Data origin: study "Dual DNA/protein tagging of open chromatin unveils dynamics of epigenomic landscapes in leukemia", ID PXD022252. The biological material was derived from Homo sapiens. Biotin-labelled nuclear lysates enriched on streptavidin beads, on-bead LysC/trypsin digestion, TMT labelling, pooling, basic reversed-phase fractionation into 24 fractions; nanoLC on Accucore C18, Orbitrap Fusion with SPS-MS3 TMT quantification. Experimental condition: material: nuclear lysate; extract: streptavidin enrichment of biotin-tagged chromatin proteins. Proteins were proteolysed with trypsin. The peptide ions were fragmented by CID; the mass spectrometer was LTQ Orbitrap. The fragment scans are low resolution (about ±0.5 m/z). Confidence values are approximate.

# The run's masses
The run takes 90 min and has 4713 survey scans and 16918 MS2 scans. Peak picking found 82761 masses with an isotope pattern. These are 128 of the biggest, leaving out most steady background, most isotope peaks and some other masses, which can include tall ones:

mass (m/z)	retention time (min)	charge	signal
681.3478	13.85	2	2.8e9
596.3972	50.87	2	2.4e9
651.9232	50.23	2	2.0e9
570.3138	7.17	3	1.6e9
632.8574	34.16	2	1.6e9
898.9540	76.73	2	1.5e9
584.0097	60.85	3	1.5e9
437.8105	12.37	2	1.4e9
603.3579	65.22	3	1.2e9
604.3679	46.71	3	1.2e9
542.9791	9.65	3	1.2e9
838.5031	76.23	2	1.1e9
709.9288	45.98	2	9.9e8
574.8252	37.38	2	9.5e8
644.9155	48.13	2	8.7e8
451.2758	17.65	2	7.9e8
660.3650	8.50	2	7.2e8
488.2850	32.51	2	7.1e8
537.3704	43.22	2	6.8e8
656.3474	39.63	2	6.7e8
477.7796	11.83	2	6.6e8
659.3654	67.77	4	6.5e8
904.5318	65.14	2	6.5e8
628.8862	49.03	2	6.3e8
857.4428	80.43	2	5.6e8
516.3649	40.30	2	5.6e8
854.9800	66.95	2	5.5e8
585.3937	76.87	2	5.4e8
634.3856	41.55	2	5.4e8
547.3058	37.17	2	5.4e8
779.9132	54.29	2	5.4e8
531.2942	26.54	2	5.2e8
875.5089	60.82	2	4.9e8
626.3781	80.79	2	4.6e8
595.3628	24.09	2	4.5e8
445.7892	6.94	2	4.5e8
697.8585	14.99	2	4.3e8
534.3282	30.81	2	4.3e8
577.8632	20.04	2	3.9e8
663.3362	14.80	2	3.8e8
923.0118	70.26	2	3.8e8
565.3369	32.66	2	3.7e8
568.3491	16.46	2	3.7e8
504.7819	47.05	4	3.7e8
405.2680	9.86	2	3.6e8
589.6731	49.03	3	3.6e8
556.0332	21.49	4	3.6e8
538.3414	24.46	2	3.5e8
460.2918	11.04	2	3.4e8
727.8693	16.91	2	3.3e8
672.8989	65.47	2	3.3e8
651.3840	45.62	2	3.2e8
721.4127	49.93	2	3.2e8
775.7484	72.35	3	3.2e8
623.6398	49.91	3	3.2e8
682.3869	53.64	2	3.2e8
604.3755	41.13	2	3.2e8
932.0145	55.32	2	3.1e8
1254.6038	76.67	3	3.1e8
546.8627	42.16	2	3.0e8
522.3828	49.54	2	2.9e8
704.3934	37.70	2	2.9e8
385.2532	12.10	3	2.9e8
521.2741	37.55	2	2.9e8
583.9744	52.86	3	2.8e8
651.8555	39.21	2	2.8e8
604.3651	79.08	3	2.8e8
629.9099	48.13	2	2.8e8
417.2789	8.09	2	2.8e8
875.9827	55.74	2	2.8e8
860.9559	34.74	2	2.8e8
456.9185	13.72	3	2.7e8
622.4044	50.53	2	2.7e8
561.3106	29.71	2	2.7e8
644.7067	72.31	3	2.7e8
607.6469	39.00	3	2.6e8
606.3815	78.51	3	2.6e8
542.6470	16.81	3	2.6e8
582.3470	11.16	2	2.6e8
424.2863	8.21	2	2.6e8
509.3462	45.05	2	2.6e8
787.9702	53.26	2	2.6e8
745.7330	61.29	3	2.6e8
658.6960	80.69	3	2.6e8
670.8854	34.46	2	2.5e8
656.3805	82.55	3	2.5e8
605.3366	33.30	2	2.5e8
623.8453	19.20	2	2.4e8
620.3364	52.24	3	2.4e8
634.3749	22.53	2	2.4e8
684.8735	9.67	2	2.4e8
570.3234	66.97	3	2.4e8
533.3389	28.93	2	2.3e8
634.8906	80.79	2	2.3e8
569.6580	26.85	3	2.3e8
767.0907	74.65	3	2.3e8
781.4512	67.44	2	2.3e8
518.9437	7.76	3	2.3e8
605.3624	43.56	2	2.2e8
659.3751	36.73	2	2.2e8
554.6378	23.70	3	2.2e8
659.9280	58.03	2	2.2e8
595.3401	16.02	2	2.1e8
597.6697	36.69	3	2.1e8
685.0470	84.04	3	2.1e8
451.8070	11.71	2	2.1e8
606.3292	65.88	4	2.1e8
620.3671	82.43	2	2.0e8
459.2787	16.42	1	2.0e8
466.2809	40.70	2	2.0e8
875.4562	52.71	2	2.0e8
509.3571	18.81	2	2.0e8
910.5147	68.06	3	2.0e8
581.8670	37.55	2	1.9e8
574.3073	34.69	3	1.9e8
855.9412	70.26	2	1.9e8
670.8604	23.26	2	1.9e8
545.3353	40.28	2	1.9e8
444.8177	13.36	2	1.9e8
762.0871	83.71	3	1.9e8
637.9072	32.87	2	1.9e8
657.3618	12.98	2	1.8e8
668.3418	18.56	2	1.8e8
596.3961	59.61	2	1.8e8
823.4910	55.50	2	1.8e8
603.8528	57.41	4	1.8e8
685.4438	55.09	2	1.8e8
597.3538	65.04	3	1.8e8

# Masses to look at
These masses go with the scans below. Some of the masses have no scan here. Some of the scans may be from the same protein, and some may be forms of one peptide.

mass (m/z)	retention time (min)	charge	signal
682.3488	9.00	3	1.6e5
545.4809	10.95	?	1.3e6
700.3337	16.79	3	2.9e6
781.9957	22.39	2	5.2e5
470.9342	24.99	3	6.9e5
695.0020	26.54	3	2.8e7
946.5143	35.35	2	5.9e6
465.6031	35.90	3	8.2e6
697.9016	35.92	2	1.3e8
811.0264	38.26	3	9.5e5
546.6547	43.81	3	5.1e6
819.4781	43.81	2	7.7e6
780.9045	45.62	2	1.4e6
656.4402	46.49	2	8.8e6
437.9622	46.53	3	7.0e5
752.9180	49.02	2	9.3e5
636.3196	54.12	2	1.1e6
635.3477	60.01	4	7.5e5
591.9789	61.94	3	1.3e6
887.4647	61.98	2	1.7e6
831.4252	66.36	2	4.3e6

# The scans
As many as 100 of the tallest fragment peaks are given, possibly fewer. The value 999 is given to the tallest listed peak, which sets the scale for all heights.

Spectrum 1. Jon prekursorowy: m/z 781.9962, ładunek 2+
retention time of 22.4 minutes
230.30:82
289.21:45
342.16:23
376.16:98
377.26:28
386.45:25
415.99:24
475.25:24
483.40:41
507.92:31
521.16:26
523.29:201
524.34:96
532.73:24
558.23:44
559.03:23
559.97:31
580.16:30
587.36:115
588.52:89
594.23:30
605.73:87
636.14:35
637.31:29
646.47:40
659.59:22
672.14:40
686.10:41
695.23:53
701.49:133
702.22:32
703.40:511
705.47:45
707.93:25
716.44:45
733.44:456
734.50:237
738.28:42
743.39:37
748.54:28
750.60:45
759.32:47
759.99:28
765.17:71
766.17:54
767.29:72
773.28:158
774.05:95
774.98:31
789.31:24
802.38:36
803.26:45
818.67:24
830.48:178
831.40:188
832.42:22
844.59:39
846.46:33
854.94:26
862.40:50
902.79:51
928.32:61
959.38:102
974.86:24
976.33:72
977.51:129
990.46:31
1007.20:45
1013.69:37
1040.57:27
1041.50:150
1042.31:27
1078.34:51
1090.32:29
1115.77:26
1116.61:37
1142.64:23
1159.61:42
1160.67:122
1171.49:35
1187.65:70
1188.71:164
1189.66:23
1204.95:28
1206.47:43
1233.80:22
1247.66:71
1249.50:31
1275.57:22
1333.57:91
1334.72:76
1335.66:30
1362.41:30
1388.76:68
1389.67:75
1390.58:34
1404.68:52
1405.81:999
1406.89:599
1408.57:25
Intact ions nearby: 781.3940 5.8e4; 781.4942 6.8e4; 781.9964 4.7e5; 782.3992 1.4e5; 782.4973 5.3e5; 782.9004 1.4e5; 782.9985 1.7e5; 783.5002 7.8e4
What each peak is: 376.16 y1, 377.26 y1 13C, 523.29 y2, 587.36 b1, 701.49 b2, 716.44 y4-NH3, 733.44 y4, 734.50 y4 13C, 773.28 precursor-H2O++, 802.38 a3, 830.48 b3, 862.40 y5, 1040.57 b5, 1187.65 b6
Proposed sequence: (+229.16)-K(+229.16)NEPIFK(+229.16)
Probability correct: 0.95
From: U2 snRNP-associated SURP motif-containing protein (U2SURP, O15042)

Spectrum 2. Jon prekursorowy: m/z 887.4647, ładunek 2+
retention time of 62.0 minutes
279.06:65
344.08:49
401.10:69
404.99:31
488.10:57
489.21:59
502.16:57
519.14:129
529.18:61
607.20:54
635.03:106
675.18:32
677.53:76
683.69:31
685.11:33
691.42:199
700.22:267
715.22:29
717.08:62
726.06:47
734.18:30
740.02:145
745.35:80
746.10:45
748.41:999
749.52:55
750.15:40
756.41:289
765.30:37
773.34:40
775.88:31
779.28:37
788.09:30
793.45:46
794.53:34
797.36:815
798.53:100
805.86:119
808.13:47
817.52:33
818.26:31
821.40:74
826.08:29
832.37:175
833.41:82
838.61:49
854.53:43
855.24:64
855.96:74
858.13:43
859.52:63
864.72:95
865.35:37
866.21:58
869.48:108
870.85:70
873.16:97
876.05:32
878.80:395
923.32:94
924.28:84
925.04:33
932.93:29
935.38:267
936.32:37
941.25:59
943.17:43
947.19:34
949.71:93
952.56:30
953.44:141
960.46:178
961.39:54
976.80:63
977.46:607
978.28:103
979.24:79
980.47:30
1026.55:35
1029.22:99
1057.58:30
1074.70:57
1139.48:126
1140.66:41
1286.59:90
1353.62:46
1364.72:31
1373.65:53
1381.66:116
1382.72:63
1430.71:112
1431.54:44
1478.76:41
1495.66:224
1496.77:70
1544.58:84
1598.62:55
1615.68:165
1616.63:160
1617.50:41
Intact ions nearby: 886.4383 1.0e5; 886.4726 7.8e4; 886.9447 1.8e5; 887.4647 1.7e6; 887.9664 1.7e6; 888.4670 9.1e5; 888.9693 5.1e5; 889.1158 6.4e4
What each peak is: 279.06 y2, 344.08 b1, 401.10 b2, 607.20 a4, 691.42 b10++, 700.22 y6, 748.41 b11++, 779.28 y7-H2O, 797.36 y7, 798.53 y7 13C, 821.40 b5, 878.80 precursor-H2O++, 935.38 y8-H2O, 953.44 y8, 960.46 b6-NH3, 961.39 b6-NH3 13C, 977.46 b6, 978.28 b6 13C, 1139.48 y9, 1140.66 y9 13C, 1286.59 y10, 1364.72 b10-NH3, 1373.65 y11, 1381.66 b10, 1382.72 b10 13C, 1430.71 y12, 1431.54 y12 13C, 1478.76 b11-NH3, 1495.66 b11, 1496.77 b11 13C
Proposed sequence: (+229.16)-NGSFWRPPPLNPY
Probability correct: 0.99
From: U2 snRNP-associated SURP motif-containing protein (U2SURP, O15042)

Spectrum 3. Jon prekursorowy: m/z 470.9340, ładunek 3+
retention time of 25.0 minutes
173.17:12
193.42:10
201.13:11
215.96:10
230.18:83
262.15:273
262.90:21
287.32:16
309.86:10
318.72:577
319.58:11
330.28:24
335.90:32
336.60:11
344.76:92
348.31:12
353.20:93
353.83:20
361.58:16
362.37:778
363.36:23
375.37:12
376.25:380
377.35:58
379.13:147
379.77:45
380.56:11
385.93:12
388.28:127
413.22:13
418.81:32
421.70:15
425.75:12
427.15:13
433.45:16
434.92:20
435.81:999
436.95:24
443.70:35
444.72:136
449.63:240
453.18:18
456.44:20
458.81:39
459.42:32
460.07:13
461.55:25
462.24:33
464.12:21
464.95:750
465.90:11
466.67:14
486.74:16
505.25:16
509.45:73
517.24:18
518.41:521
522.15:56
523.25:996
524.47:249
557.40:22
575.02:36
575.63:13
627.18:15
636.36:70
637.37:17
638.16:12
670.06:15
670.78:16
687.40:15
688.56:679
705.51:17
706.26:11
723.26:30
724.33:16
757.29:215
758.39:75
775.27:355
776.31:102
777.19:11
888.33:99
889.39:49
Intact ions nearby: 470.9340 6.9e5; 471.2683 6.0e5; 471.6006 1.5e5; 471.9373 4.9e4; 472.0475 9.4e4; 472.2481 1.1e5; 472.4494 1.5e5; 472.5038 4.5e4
What each peak is: 262.15 y2++, 318.72 y3++, 344.76 b4++, 353.20 y4-H2O++, 362.37 y4++, 376.25 y1, 377.35 y1 13C, 379.13 b5-H2O++, 388.28 b5++, 418.81 y5++, 435.81 b6-H2O++, 444.72 b6++, 462.24 y6++, 464.95 precursor-H2O+++, 509.45 b7-H2O++, 518.41 b7++, 523.25 y2, 636.36 y3, 637.37 y3 13C, 688.56 b4, 723.26 y4, 724.33 y4 13C, 757.29 b5-H2O, 758.39 b5-H2O 13C, 775.27 b5, 776.31 b5 13C, 888.33 b6, 889.39 b6 13C
Proposed sequence: (+229.16)-EESISLM(+15.99)K(+229.16)
Probability correct: 0.99
From: Structural maintenance of chromosomes protein 3 (SMC3, Q9UQE7)

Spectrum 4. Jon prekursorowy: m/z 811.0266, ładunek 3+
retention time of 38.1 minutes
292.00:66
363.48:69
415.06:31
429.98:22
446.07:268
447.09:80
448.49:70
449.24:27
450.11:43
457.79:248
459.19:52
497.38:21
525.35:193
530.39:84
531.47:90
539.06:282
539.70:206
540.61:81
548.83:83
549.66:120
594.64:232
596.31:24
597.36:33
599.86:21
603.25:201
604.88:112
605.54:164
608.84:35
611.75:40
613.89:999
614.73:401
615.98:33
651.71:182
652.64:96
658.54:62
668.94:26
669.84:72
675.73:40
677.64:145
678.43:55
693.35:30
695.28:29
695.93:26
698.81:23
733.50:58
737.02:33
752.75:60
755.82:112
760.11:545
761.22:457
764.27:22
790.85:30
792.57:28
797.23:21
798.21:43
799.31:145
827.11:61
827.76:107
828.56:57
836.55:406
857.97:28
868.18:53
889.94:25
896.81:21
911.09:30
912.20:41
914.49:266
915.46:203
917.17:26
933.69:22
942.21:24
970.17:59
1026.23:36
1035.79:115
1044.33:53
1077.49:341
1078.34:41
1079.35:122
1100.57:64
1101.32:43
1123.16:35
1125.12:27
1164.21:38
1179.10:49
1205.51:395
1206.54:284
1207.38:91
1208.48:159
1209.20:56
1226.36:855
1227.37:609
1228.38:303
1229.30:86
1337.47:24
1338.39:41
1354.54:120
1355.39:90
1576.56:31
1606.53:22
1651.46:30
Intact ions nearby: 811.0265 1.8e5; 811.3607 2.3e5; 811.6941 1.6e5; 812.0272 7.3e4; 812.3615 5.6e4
What each peak is: 457.79 b7++, 603.25 b9++, 604.88 y11-H2O++, 613.89 y11++, 651.71 b10++, 677.64 y12++, 695.28 b11++, 797.23 y7, 827.76 y15-NH3++ or y15-H2O++, 836.55 y15++, 914.49 b7, 1077.49 b8, 1078.34 b8 13C, 1100.57 b18++, 1205.51 b9, 1206.54 b9 13C, 1208.48 y11-H2O, 1226.36 y11, 1227.37 y11 13C, 1354.54 y12, 1355.39 y12 13C
Proposed sequence: (+229.16)-SMTPNPGYQPSMNTSDMMGR
Probability correct: 0.99
From: AT-rich interactive domain-containing protein 1A (ARID1A, O14497)

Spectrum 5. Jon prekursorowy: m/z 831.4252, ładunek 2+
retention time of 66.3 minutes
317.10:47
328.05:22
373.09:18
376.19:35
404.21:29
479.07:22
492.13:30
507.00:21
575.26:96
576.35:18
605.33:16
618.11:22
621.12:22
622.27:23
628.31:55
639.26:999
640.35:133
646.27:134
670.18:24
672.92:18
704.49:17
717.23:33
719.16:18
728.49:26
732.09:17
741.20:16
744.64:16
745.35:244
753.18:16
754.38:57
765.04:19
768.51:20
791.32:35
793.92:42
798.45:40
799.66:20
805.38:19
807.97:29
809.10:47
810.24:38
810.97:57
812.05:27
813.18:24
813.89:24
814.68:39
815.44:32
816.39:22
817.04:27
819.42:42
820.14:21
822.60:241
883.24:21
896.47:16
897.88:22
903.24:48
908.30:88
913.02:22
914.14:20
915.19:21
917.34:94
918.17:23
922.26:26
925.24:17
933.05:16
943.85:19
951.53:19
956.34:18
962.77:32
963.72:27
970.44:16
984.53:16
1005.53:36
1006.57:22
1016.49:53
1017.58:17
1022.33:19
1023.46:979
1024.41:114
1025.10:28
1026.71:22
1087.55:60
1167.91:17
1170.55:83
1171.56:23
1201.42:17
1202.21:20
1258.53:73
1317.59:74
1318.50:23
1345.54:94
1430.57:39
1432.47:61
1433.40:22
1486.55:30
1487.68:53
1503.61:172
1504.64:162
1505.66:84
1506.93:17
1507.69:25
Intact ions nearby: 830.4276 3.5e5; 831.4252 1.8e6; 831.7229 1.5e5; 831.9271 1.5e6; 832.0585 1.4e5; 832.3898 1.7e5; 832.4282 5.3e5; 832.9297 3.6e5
What each peak is: nothing assigned
Proposed sequence: no confident match

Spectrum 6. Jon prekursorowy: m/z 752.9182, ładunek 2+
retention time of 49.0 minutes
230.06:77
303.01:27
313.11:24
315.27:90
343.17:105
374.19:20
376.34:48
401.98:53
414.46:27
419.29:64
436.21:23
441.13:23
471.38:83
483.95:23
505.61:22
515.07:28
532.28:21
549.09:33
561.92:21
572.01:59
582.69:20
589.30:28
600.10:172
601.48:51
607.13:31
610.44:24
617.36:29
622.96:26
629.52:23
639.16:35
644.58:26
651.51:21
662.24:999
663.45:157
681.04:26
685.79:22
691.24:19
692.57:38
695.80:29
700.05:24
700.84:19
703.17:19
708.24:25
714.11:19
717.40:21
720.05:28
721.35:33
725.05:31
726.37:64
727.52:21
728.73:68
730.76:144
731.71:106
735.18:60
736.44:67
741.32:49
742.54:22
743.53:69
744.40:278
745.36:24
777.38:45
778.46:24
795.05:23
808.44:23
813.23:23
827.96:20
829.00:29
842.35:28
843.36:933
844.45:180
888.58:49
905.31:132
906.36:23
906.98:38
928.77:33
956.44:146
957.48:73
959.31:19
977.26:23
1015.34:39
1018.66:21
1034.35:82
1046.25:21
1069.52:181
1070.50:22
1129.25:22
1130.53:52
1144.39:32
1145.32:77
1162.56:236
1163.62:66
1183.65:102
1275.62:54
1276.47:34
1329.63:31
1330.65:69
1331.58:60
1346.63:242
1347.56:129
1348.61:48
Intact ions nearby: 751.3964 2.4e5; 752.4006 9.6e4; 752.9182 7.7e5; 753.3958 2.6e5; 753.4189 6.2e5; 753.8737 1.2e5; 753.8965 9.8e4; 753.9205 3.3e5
What each peak is: 315.27 a1, 343.17 b1, 436.21 y3, 471.38 b2, 532.28 y4-NH3, 549.09 y4, 600.10 b3, 662.24 y5, 777.38 y6, 778.46 y6 13C, 843.36 b5, 844.45 b5 13C, 905.31 y7, 906.36 y7 13C, 956.44 b6, 957.48 b6 13C, 1034.35 y8, 1069.52 b7, 1070.50 b7 13C, 1162.56 y9, 1163.62 y9 13C, 1183.65 b8, 1330.65 b9, 1331.58 b9 13C
Proposed sequence: (+229.16)-IQEQDIINFR
Probability correct: 0.99
From: E3 ubiquitin-protein ligase Topors (TOPORS, Q9NS56)

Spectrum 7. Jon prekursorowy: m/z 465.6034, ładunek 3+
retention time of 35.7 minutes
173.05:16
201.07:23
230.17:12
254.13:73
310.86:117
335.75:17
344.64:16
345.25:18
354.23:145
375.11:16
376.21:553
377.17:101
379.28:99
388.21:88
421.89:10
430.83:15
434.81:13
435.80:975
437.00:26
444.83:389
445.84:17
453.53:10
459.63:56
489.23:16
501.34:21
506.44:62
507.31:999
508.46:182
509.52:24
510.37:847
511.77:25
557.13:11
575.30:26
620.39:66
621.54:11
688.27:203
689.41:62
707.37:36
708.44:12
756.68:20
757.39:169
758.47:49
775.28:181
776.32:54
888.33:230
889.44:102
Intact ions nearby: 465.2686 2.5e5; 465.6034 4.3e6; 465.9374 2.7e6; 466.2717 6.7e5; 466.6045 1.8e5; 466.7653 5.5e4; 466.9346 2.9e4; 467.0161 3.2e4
Relative to scan 3, this peptide measures about 15.99 Da lighter. Recurring here: scan 3's b4, b5, b5++, b6, b6++ and y1. Moved by the same mass, divided by the ion's charge: that scan's b7++ to 510.37, y2 to 507.31, y2++ to 254.13, y3 to 620.39, y3++ to 310.86.
What each peak is: 254.13 y2++, 310.86 y3++, 354.23 y4++, 376.21 y1, 377.17 y1 13C, 379.28 b5-H2O++, 388.21 b5++, 435.80 b6-H2O++, 444.83 b6++, 459.63 precursor-H2O+++, 501.34 b7-H2O++, 507.31 y2, 508.46 y2 13C, 510.37 b7++, 575.30 b3, 620.39 y3, 621.54 y3 13C, 688.27 b4, 707.37 y4, 708.44 y4 13C, 757.39 b5-H2O, 758.47 b5-H2O 13C, 775.28 b5, 776.32 b5 13C, 888.33 b6, 889.44 b6 13C
Proposed sequence: (+229.16)-EESISLMK(+229.16)
Probability correct: 0.99
From: Structural maintenance of chromosomes protein 3 (SMC3, Q9UQE7)

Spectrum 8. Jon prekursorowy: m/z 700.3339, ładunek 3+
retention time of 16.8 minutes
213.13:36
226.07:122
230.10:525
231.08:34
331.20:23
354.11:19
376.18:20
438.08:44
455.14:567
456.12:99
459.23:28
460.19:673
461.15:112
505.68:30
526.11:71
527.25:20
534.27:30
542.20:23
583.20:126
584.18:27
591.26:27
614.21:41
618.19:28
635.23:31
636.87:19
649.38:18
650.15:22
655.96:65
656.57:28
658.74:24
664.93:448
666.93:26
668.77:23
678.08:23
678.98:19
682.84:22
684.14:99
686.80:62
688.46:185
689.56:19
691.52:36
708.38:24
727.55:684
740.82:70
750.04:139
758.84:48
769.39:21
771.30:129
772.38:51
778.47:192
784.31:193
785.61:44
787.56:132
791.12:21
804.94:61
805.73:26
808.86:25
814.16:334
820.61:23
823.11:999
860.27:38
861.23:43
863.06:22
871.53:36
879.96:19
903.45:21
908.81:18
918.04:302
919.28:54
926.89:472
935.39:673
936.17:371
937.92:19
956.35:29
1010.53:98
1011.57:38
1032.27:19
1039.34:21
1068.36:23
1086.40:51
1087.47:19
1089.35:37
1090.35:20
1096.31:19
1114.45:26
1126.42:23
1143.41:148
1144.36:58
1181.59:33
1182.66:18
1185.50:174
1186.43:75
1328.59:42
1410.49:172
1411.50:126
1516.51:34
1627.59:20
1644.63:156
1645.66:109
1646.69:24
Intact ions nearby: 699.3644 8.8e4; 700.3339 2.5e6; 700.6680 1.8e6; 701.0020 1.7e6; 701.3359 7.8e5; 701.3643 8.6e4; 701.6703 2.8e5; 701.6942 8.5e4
What each peak is: 230.10 y2, 331.20 b1, 438.08 y4-NH3, 455.14 y4, 456.12 y4 13C, 460.19 b2, 461.15 b2 13C, 526.11 y5, 527.25 y5 13C, 534.27 b9++, 583.20 y6, 584.18 y6 13C, 591.26 b10++, 614.21 b4, 664.93 b11++, 684.14 y7, 708.38 b12++, 727.55 b5, 750.04 b13-H2O++, 758.84 b13++, 771.30 y8, 772.38 y8 13C, 778.47 b14-H2O++, 784.31 b6, 787.56 b14++, 814.16 b15-H2O++, 823.11 b15++, 871.53 b16++, 918.04 y9, 935.39 b17++, 1010.53 b8, 1011.57 b8 13C, 1089.35 y11, 1090.35 y11 13C, 1181.59 b10, 1182.66 b10 13C, 1328.59 b11, 1516.51 b13, 1644.63 b15, 1645.66 b15 13C
Proposed sequence: (+229.16)-TEPGIGPEGNM(+15.99)STGAPQPN
Probability correct: 0.99
From: AT-rich interactive domain-containing protein 1A (ARID1A, O14497)

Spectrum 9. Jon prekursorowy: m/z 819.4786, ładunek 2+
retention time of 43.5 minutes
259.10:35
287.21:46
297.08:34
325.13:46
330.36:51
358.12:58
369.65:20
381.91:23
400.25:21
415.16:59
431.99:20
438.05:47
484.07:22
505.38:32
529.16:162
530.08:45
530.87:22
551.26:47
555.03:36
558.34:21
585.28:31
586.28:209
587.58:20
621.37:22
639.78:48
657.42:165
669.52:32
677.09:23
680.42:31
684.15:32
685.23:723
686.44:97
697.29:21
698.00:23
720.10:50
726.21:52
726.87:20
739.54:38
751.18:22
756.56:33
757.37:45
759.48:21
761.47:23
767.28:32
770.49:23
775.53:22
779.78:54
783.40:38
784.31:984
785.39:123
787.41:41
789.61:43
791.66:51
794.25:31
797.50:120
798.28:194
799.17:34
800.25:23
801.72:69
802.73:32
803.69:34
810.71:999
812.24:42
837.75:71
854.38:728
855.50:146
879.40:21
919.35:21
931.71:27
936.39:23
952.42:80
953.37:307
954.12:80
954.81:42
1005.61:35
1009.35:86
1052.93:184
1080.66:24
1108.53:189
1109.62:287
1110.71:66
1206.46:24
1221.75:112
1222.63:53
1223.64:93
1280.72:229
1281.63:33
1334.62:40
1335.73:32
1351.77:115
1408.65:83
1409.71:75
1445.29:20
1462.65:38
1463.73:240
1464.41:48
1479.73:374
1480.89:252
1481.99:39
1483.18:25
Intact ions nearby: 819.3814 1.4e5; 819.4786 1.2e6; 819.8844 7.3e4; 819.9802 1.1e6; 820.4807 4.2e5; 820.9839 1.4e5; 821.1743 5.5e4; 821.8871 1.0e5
What each peak is: 259.10 a1, 358.12 b2, 415.16 b3, 529.16 b4, 558.34 a5, 586.28 b5, 657.42 a6, 685.23 b6, 757.37 y7, 767.28 b7-NH3, 784.31 b7, 785.39 b7 13C, 810.71 precursor-H2O++, 854.38 y8, 855.50 y8 13C, 952.42 b9, 953.37 y9, 1009.35 b10, 1108.53 b11, 1109.62 y11, 1110.71 y11 13C, 1221.75 b12, 1222.63 b12 13C, 1223.64 y12, 1280.72 y13, 1281.63 y13 13C, 1351.77 y14, 1463.73 b14
Proposed sequence: (+229.16)-GAGNGVVPAGVILER
Probability correct: 0.99
From: Mediator of DNA damage checkpoint protein 1 (MDC1, Q14676)

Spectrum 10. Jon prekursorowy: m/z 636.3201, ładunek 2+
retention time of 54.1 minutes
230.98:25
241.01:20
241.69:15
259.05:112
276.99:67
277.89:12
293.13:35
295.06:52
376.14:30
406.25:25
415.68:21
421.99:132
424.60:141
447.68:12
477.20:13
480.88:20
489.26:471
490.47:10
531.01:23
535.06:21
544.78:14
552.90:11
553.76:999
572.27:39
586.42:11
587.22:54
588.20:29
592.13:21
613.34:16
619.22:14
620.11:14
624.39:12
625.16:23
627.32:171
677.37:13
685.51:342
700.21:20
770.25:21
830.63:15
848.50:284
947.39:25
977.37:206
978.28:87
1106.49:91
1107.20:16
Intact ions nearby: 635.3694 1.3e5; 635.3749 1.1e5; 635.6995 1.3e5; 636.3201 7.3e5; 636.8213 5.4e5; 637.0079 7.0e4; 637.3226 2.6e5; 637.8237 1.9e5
What each peak is: 276.99 y2-H2O, 295.06 y2, 572.27 b4, 587.22 y4, 627.32 precursor-H2O++, 685.51 b5, 700.21 y5, 848.50 b6, 977.37 b7, 978.28 b7 13C, 1106.49 b8
Proposed sequence: (+229.16)-AAAEIYEEF
Probability correct: 0.99
From: U2 snRNP-associated SURP motif-containing protein (U2SURP, O15042)

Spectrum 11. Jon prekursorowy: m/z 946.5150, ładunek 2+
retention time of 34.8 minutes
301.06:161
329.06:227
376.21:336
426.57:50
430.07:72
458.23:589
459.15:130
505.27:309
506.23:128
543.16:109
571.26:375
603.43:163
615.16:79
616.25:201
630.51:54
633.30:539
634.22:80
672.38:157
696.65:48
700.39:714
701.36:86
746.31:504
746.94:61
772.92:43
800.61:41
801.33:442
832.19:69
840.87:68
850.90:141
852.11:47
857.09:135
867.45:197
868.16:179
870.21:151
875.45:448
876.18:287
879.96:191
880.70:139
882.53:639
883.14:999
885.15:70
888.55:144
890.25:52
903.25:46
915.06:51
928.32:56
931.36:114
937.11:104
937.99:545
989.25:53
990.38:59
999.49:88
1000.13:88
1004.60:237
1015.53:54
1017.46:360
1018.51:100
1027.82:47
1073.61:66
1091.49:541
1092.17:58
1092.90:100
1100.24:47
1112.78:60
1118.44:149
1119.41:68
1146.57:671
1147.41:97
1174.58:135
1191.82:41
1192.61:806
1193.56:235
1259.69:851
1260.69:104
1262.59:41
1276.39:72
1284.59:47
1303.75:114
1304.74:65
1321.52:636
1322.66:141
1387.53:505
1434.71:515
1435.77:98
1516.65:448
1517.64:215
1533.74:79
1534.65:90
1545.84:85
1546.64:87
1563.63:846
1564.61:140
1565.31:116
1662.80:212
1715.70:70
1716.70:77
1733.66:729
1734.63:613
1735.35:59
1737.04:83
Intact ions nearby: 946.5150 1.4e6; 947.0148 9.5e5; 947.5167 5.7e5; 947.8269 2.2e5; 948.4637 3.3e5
What each peak is: 301.06 a1, 329.06 b1, 376.21 y1, 458.23 b2, 459.15 b2 13C, 505.27 y2, 506.23 y2 13C, 543.16 a3, 571.26 b3, 616.25 y3-NH3, 633.30 y3, 634.22 y3 13C, 672.38 a4, 700.39 b4, 701.36 b4 13C, 746.31 y4, 801.33 b5, 875.45 y5, 888.55 b6, 999.49 b7-H2O, 1004.60 y6, 1017.46 b7, 1018.51 b7 13C, 1073.61 y7-H2O, 1091.49 y7, 1146.57 b8, 1147.41 b8 13C, 1174.58 y8-H2O, 1192.61 y8, 1193.56 y8 13C, 1259.69 b9, 1260.69 b9 13C, 1321.52 y9, 1322.66 y9 13C, 1387.53 b10, 1434.71 y10, 1435.77 y10 13C, 1516.65 b11, 1517.64 b11 13C, 1563.63 y11, 1564.61 y11 13C
Proposed sequence: (+229.16)-VEIETSEEIQEK(+229.16)
Probability correct: 0.99
From: Mediator of DNA damage checkpoint protein 1 (MDC1, Q14676)

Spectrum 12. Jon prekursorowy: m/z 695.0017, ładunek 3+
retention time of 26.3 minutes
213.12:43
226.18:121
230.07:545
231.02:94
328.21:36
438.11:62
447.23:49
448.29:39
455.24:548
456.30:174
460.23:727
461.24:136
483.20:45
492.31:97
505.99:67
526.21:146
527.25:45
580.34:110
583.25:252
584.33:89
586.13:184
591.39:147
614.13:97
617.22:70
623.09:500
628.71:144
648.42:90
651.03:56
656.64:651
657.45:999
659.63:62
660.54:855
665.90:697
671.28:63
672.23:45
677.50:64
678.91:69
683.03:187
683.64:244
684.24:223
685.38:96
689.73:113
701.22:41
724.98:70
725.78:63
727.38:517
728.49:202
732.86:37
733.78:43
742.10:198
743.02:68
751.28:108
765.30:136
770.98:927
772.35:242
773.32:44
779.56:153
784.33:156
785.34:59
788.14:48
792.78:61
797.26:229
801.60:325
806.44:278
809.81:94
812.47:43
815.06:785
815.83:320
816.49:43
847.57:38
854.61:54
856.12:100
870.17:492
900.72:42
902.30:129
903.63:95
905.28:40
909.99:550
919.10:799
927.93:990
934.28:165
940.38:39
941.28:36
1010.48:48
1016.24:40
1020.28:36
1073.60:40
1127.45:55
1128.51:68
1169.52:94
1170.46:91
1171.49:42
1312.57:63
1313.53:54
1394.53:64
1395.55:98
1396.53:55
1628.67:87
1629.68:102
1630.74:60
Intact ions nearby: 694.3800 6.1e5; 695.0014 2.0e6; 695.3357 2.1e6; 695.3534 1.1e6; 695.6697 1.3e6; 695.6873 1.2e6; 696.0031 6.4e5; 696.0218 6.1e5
Relative to scan 8, the neutral mass is about 16.00 Da lighter. Shared peaks include that scan's b6, b8, b10++, y2, y4, y5, y6 and y7. Shifted by that mass, divided by the ion's charge: scan 8's b11 to 1312.57, b11++ to 656.64, b13++ to 751.28, b14++ to 779.56, b15 to 1628.67.
What each peak is: 213.12 y2-NH3, 230.07 y2, 438.11 y4-NH3, 455.24 y4, 456.30 y4 13C, 460.23 b2, 461.24 b2 13C, 526.21 y5, 527.25 y5 13C, 583.25 y6, 584.33 y6 13C, 591.39 b10++, 656.64 b11++, 684.24 y7, 685.38 y7 13C, 727.38 b5, 728.49 b5 13C, 742.10 b13-H2O++, 751.28 b13++, 779.56 b14++, 784.33 b6, 785.34 b6 13C, 815.06 b15++, 902.30 y9, 927.93 b17++, 1010.48 b8, 1312.57 b11, 1313.53 b11 13C, 1628.67 b15, 1629.68 b15 13C
Proposed sequence: (+229.16)-TEPGIGPEGNMSTGAPQPN
Probability correct: 0.99
From: AT-rich interactive domain-containing protein 1A (ARID1A, O14497)

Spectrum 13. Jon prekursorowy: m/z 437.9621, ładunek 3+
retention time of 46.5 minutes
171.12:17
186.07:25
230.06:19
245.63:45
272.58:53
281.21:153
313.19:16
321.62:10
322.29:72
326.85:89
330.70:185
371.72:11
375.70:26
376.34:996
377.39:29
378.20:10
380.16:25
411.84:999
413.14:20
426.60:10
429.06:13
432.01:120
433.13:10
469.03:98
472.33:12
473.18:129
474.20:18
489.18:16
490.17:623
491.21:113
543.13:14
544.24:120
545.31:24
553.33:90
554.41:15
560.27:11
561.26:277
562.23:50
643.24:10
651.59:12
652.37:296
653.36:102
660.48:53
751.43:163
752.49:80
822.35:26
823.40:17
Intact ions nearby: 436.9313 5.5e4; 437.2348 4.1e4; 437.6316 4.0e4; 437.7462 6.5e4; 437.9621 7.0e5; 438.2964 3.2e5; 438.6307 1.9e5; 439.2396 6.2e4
What each peak is: 245.63 y2++, 281.21 y3++, 326.85 b4++, 330.70 y4++, 376.34 y1 or b5++, 380.16 y5++, 411.84 b6++, 432.01 precursor-H2O+++, 469.03 b7++, 473.18 y2-NH3, 474.20 y2-NH3 13C, 490.17 y2, 491.21 y2 13C, 544.24 y3-NH3, 545.31 y3-NH3 13C, 553.33 b3, 554.41 b3 13C, 561.26 y3, 562.23 y3 13C, 652.37 b4, 653.36 b4 13C, 660.48 y4, 751.43 b5, 752.49 b5 13C, 822.35 b6, 823.40 b6 13C
Proposed sequence: (+229.16)-PLIVVANK(+229.16)
Probability correct: 0.99
From: GTP-binding protein 4 (GTPBP4, Q9BZE4)

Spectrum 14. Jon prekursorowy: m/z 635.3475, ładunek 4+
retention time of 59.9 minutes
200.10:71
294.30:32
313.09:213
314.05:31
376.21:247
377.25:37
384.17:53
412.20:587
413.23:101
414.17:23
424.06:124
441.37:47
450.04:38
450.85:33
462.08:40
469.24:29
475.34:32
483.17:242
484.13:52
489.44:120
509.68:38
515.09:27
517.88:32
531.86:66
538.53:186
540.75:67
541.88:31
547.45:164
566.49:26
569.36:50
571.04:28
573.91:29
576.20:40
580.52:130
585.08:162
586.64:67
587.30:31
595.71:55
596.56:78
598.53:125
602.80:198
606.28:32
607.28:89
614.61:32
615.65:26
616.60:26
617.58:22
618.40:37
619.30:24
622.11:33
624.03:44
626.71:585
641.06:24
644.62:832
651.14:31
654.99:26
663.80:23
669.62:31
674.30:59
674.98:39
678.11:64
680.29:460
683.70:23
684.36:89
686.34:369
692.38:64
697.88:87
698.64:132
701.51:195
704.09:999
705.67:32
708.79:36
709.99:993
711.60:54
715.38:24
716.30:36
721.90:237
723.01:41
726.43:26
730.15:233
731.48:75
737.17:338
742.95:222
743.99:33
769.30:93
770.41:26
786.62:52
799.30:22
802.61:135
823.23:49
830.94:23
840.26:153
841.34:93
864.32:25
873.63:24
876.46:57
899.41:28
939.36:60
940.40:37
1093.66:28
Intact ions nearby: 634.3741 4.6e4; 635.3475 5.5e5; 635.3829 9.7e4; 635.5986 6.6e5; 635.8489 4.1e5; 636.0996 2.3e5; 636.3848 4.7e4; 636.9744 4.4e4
What each peak is: 313.09 b3, 376.21 y1, 377.25 y1 13C, 412.20 b4, 413.23 b4 13C, 483.17 b5, 484.13 b5 13C, 489.44 y2, 547.45 y8++, 618.40 y3, 626.71 b14++, 644.62 y10++, 701.51 y11++, 730.15 y12++, 802.61 y5, 899.41 y6, 1093.66 y8
Proposed sequence: (+42.01)-AAQVAPAAASSLGNPPPPPPSELK(+229.16)
Probability correct: 0.99
From: AT-rich interactive domain-containing protein 1A (ARID1A, O14497)

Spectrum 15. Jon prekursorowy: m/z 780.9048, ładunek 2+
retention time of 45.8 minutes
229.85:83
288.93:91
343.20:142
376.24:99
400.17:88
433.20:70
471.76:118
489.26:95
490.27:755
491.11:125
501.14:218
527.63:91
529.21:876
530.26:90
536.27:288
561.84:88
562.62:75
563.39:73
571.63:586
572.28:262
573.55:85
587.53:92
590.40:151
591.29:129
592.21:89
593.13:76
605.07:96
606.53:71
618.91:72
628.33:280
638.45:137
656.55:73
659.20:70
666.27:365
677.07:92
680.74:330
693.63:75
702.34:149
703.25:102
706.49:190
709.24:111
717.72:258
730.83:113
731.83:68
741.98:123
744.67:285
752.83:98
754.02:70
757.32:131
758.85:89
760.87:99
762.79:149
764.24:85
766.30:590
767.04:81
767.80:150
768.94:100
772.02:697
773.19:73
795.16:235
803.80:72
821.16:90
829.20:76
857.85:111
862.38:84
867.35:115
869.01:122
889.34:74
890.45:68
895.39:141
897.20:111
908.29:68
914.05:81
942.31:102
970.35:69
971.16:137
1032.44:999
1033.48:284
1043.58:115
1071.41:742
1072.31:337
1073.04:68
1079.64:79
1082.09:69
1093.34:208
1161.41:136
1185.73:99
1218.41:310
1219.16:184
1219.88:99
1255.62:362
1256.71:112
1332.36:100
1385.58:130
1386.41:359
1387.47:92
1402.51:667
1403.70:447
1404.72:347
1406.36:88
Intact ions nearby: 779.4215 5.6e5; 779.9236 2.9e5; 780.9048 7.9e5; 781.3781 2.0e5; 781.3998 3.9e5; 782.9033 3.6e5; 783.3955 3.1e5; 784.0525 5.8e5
What each peak is: 343.20 b1, 400.17 b2, 490.27 y4, 491.11 y4 13C, 501.14 a3, 529.21 b3, 530.26 b3 13C, 571.63 b8++, 666.27 b4, 766.30 y6, 772.02 precursor-H2O++, 895.39 y7, 942.31 b6, 1032.44 y8, 1033.48 y8 13C, 1071.41 b7, 1072.31 b7 13C, 1161.41 y9, 1218.41 y10, 1255.62 b9, 1256.71 b9 13C
Proposed sequence: (+229.16)-LGEHEFEALMR
Probability correct: 0.99
From: Beta-adducin (ADD2, P35612)

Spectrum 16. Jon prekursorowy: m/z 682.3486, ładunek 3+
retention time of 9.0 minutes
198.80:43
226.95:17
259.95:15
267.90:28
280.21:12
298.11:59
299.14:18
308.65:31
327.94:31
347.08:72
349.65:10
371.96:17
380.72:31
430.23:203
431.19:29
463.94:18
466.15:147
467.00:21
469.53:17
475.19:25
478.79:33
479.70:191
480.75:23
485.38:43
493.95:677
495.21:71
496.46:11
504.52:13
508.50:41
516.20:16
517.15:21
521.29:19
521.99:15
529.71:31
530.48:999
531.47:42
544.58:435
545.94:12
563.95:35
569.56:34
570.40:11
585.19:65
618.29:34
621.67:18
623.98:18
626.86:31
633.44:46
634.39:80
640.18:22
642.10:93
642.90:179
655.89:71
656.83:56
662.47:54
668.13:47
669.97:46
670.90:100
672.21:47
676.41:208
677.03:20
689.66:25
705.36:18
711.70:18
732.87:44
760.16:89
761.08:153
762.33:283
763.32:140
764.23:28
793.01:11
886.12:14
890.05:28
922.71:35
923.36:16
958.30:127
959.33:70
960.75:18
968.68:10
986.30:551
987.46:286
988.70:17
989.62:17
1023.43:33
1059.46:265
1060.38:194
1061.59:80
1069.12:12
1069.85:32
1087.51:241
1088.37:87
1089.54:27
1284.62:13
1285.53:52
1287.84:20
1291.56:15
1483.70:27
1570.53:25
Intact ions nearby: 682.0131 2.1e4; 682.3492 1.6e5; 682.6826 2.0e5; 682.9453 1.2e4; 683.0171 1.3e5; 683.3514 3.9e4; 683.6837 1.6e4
What each peak is: 347.08 y3, 380.72 y7++, 430.23 b6++, 475.19 y4, 479.70 b7++, 493.95 y9++, 530.48 b8++, 544.58 y10++, 634.39 b4 or b10-H2O++, 642.10 y12++, 676.41 precursor-H2O+++, 760.16 y7, 762.33 b5, 763.32 b5 13C, 958.30 b7, 959.33 b7 13C, 986.30 y9, 987.46 y9 13C, 1059.46 b8, 1060.38 b8 13C, 1087.51 y10, 1088.37 y10 13C, 1285.53 b10, 1483.70 b12, 1570.53 b13
Proposed sequence: (+229.16)-TSTDQPVTPEPTSQATR
Probability correct: 0.99
From: Mediator of DNA damage checkpoint protein 1 (MDC1, Q14676)

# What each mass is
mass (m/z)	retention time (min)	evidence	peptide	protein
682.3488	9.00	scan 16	(+229.16)-TSTDQPVTPEPTSQATR	MDC1
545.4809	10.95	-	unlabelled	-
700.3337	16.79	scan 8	(+229.16)-TEPGIGPEGNM(+15.99)STGAPQPN	ARID1A
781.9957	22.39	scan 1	(+229.16)-K(+229.16)NEPIFK(+229.16)	U2SURP
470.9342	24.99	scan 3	(+229.16)-EESISLM(+15.99)K(+229.16)	SMC3
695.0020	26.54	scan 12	(+229.16)-TEPGIGPEGNMSTGAPQPN	ARID1A
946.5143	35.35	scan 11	(+229.16)-VEIETSEEIQEK(+229.16)	MDC1
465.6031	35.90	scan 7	(+229.16)-EESISLMK(+229.16)	SMC3
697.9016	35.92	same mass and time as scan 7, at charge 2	(+229.16)-EESISLMK(+229.16)	SMC3
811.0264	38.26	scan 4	(+229.16)-SMTPNPGYQPSMNTSDMMGR	ARID1A
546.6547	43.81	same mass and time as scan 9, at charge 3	(+229.16)-GAGNGVVPAGVILER	MDC1
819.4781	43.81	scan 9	(+229.16)-GAGNGVVPAGVILER	MDC1
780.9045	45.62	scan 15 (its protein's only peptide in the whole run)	(+229.16)-LGEHEFEALMR	ADD2 (rests on one peptide)
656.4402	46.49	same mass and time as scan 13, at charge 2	(+229.16)-PLIVVANK(+229.16)	GTPBP4
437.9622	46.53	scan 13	(+229.16)-PLIVVANK(+229.16)	GTPBP4
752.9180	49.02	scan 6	(+229.16)-IQEQDIINFR	TOPORS
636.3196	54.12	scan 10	(+229.16)-AAAEIYEEF	U2SURP
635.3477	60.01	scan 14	(+42.01)-AAQVAPAAASSLGNPPPPPPSELK(+229.16)	ARID1A
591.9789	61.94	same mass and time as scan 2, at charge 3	(+229.16)-NGSFWRPPPLNPY	U2SURP
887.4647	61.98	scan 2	(+229.16)-NGSFWRPPPLNPY	U2SURP
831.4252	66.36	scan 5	unlabelled	-

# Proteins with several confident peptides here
- Scans 1, 2 and 10: 3 peptides of U2 snRNP-associated SURP motif-containing protein (U2SURP, O15042). These scans cover residues 112-120, 499-511 and 749-755 of its 1029 residues.
- Scans 4, 8, 12 and 14: 3 peptides of AT-rich interactive domain-containing protein 1A (ARID1A, O14497). These scans cover residues 2-25, 1204-1223 and 1290-1308 of its 2285 residues.
- Scans 9, 11 and 16: 3 peptides of Mediator of DNA damage checkpoint protein 1 (MDC1, Q14676). These scans cover residues 277-291, 892-903 and 1418-1434 of its 2089 residues.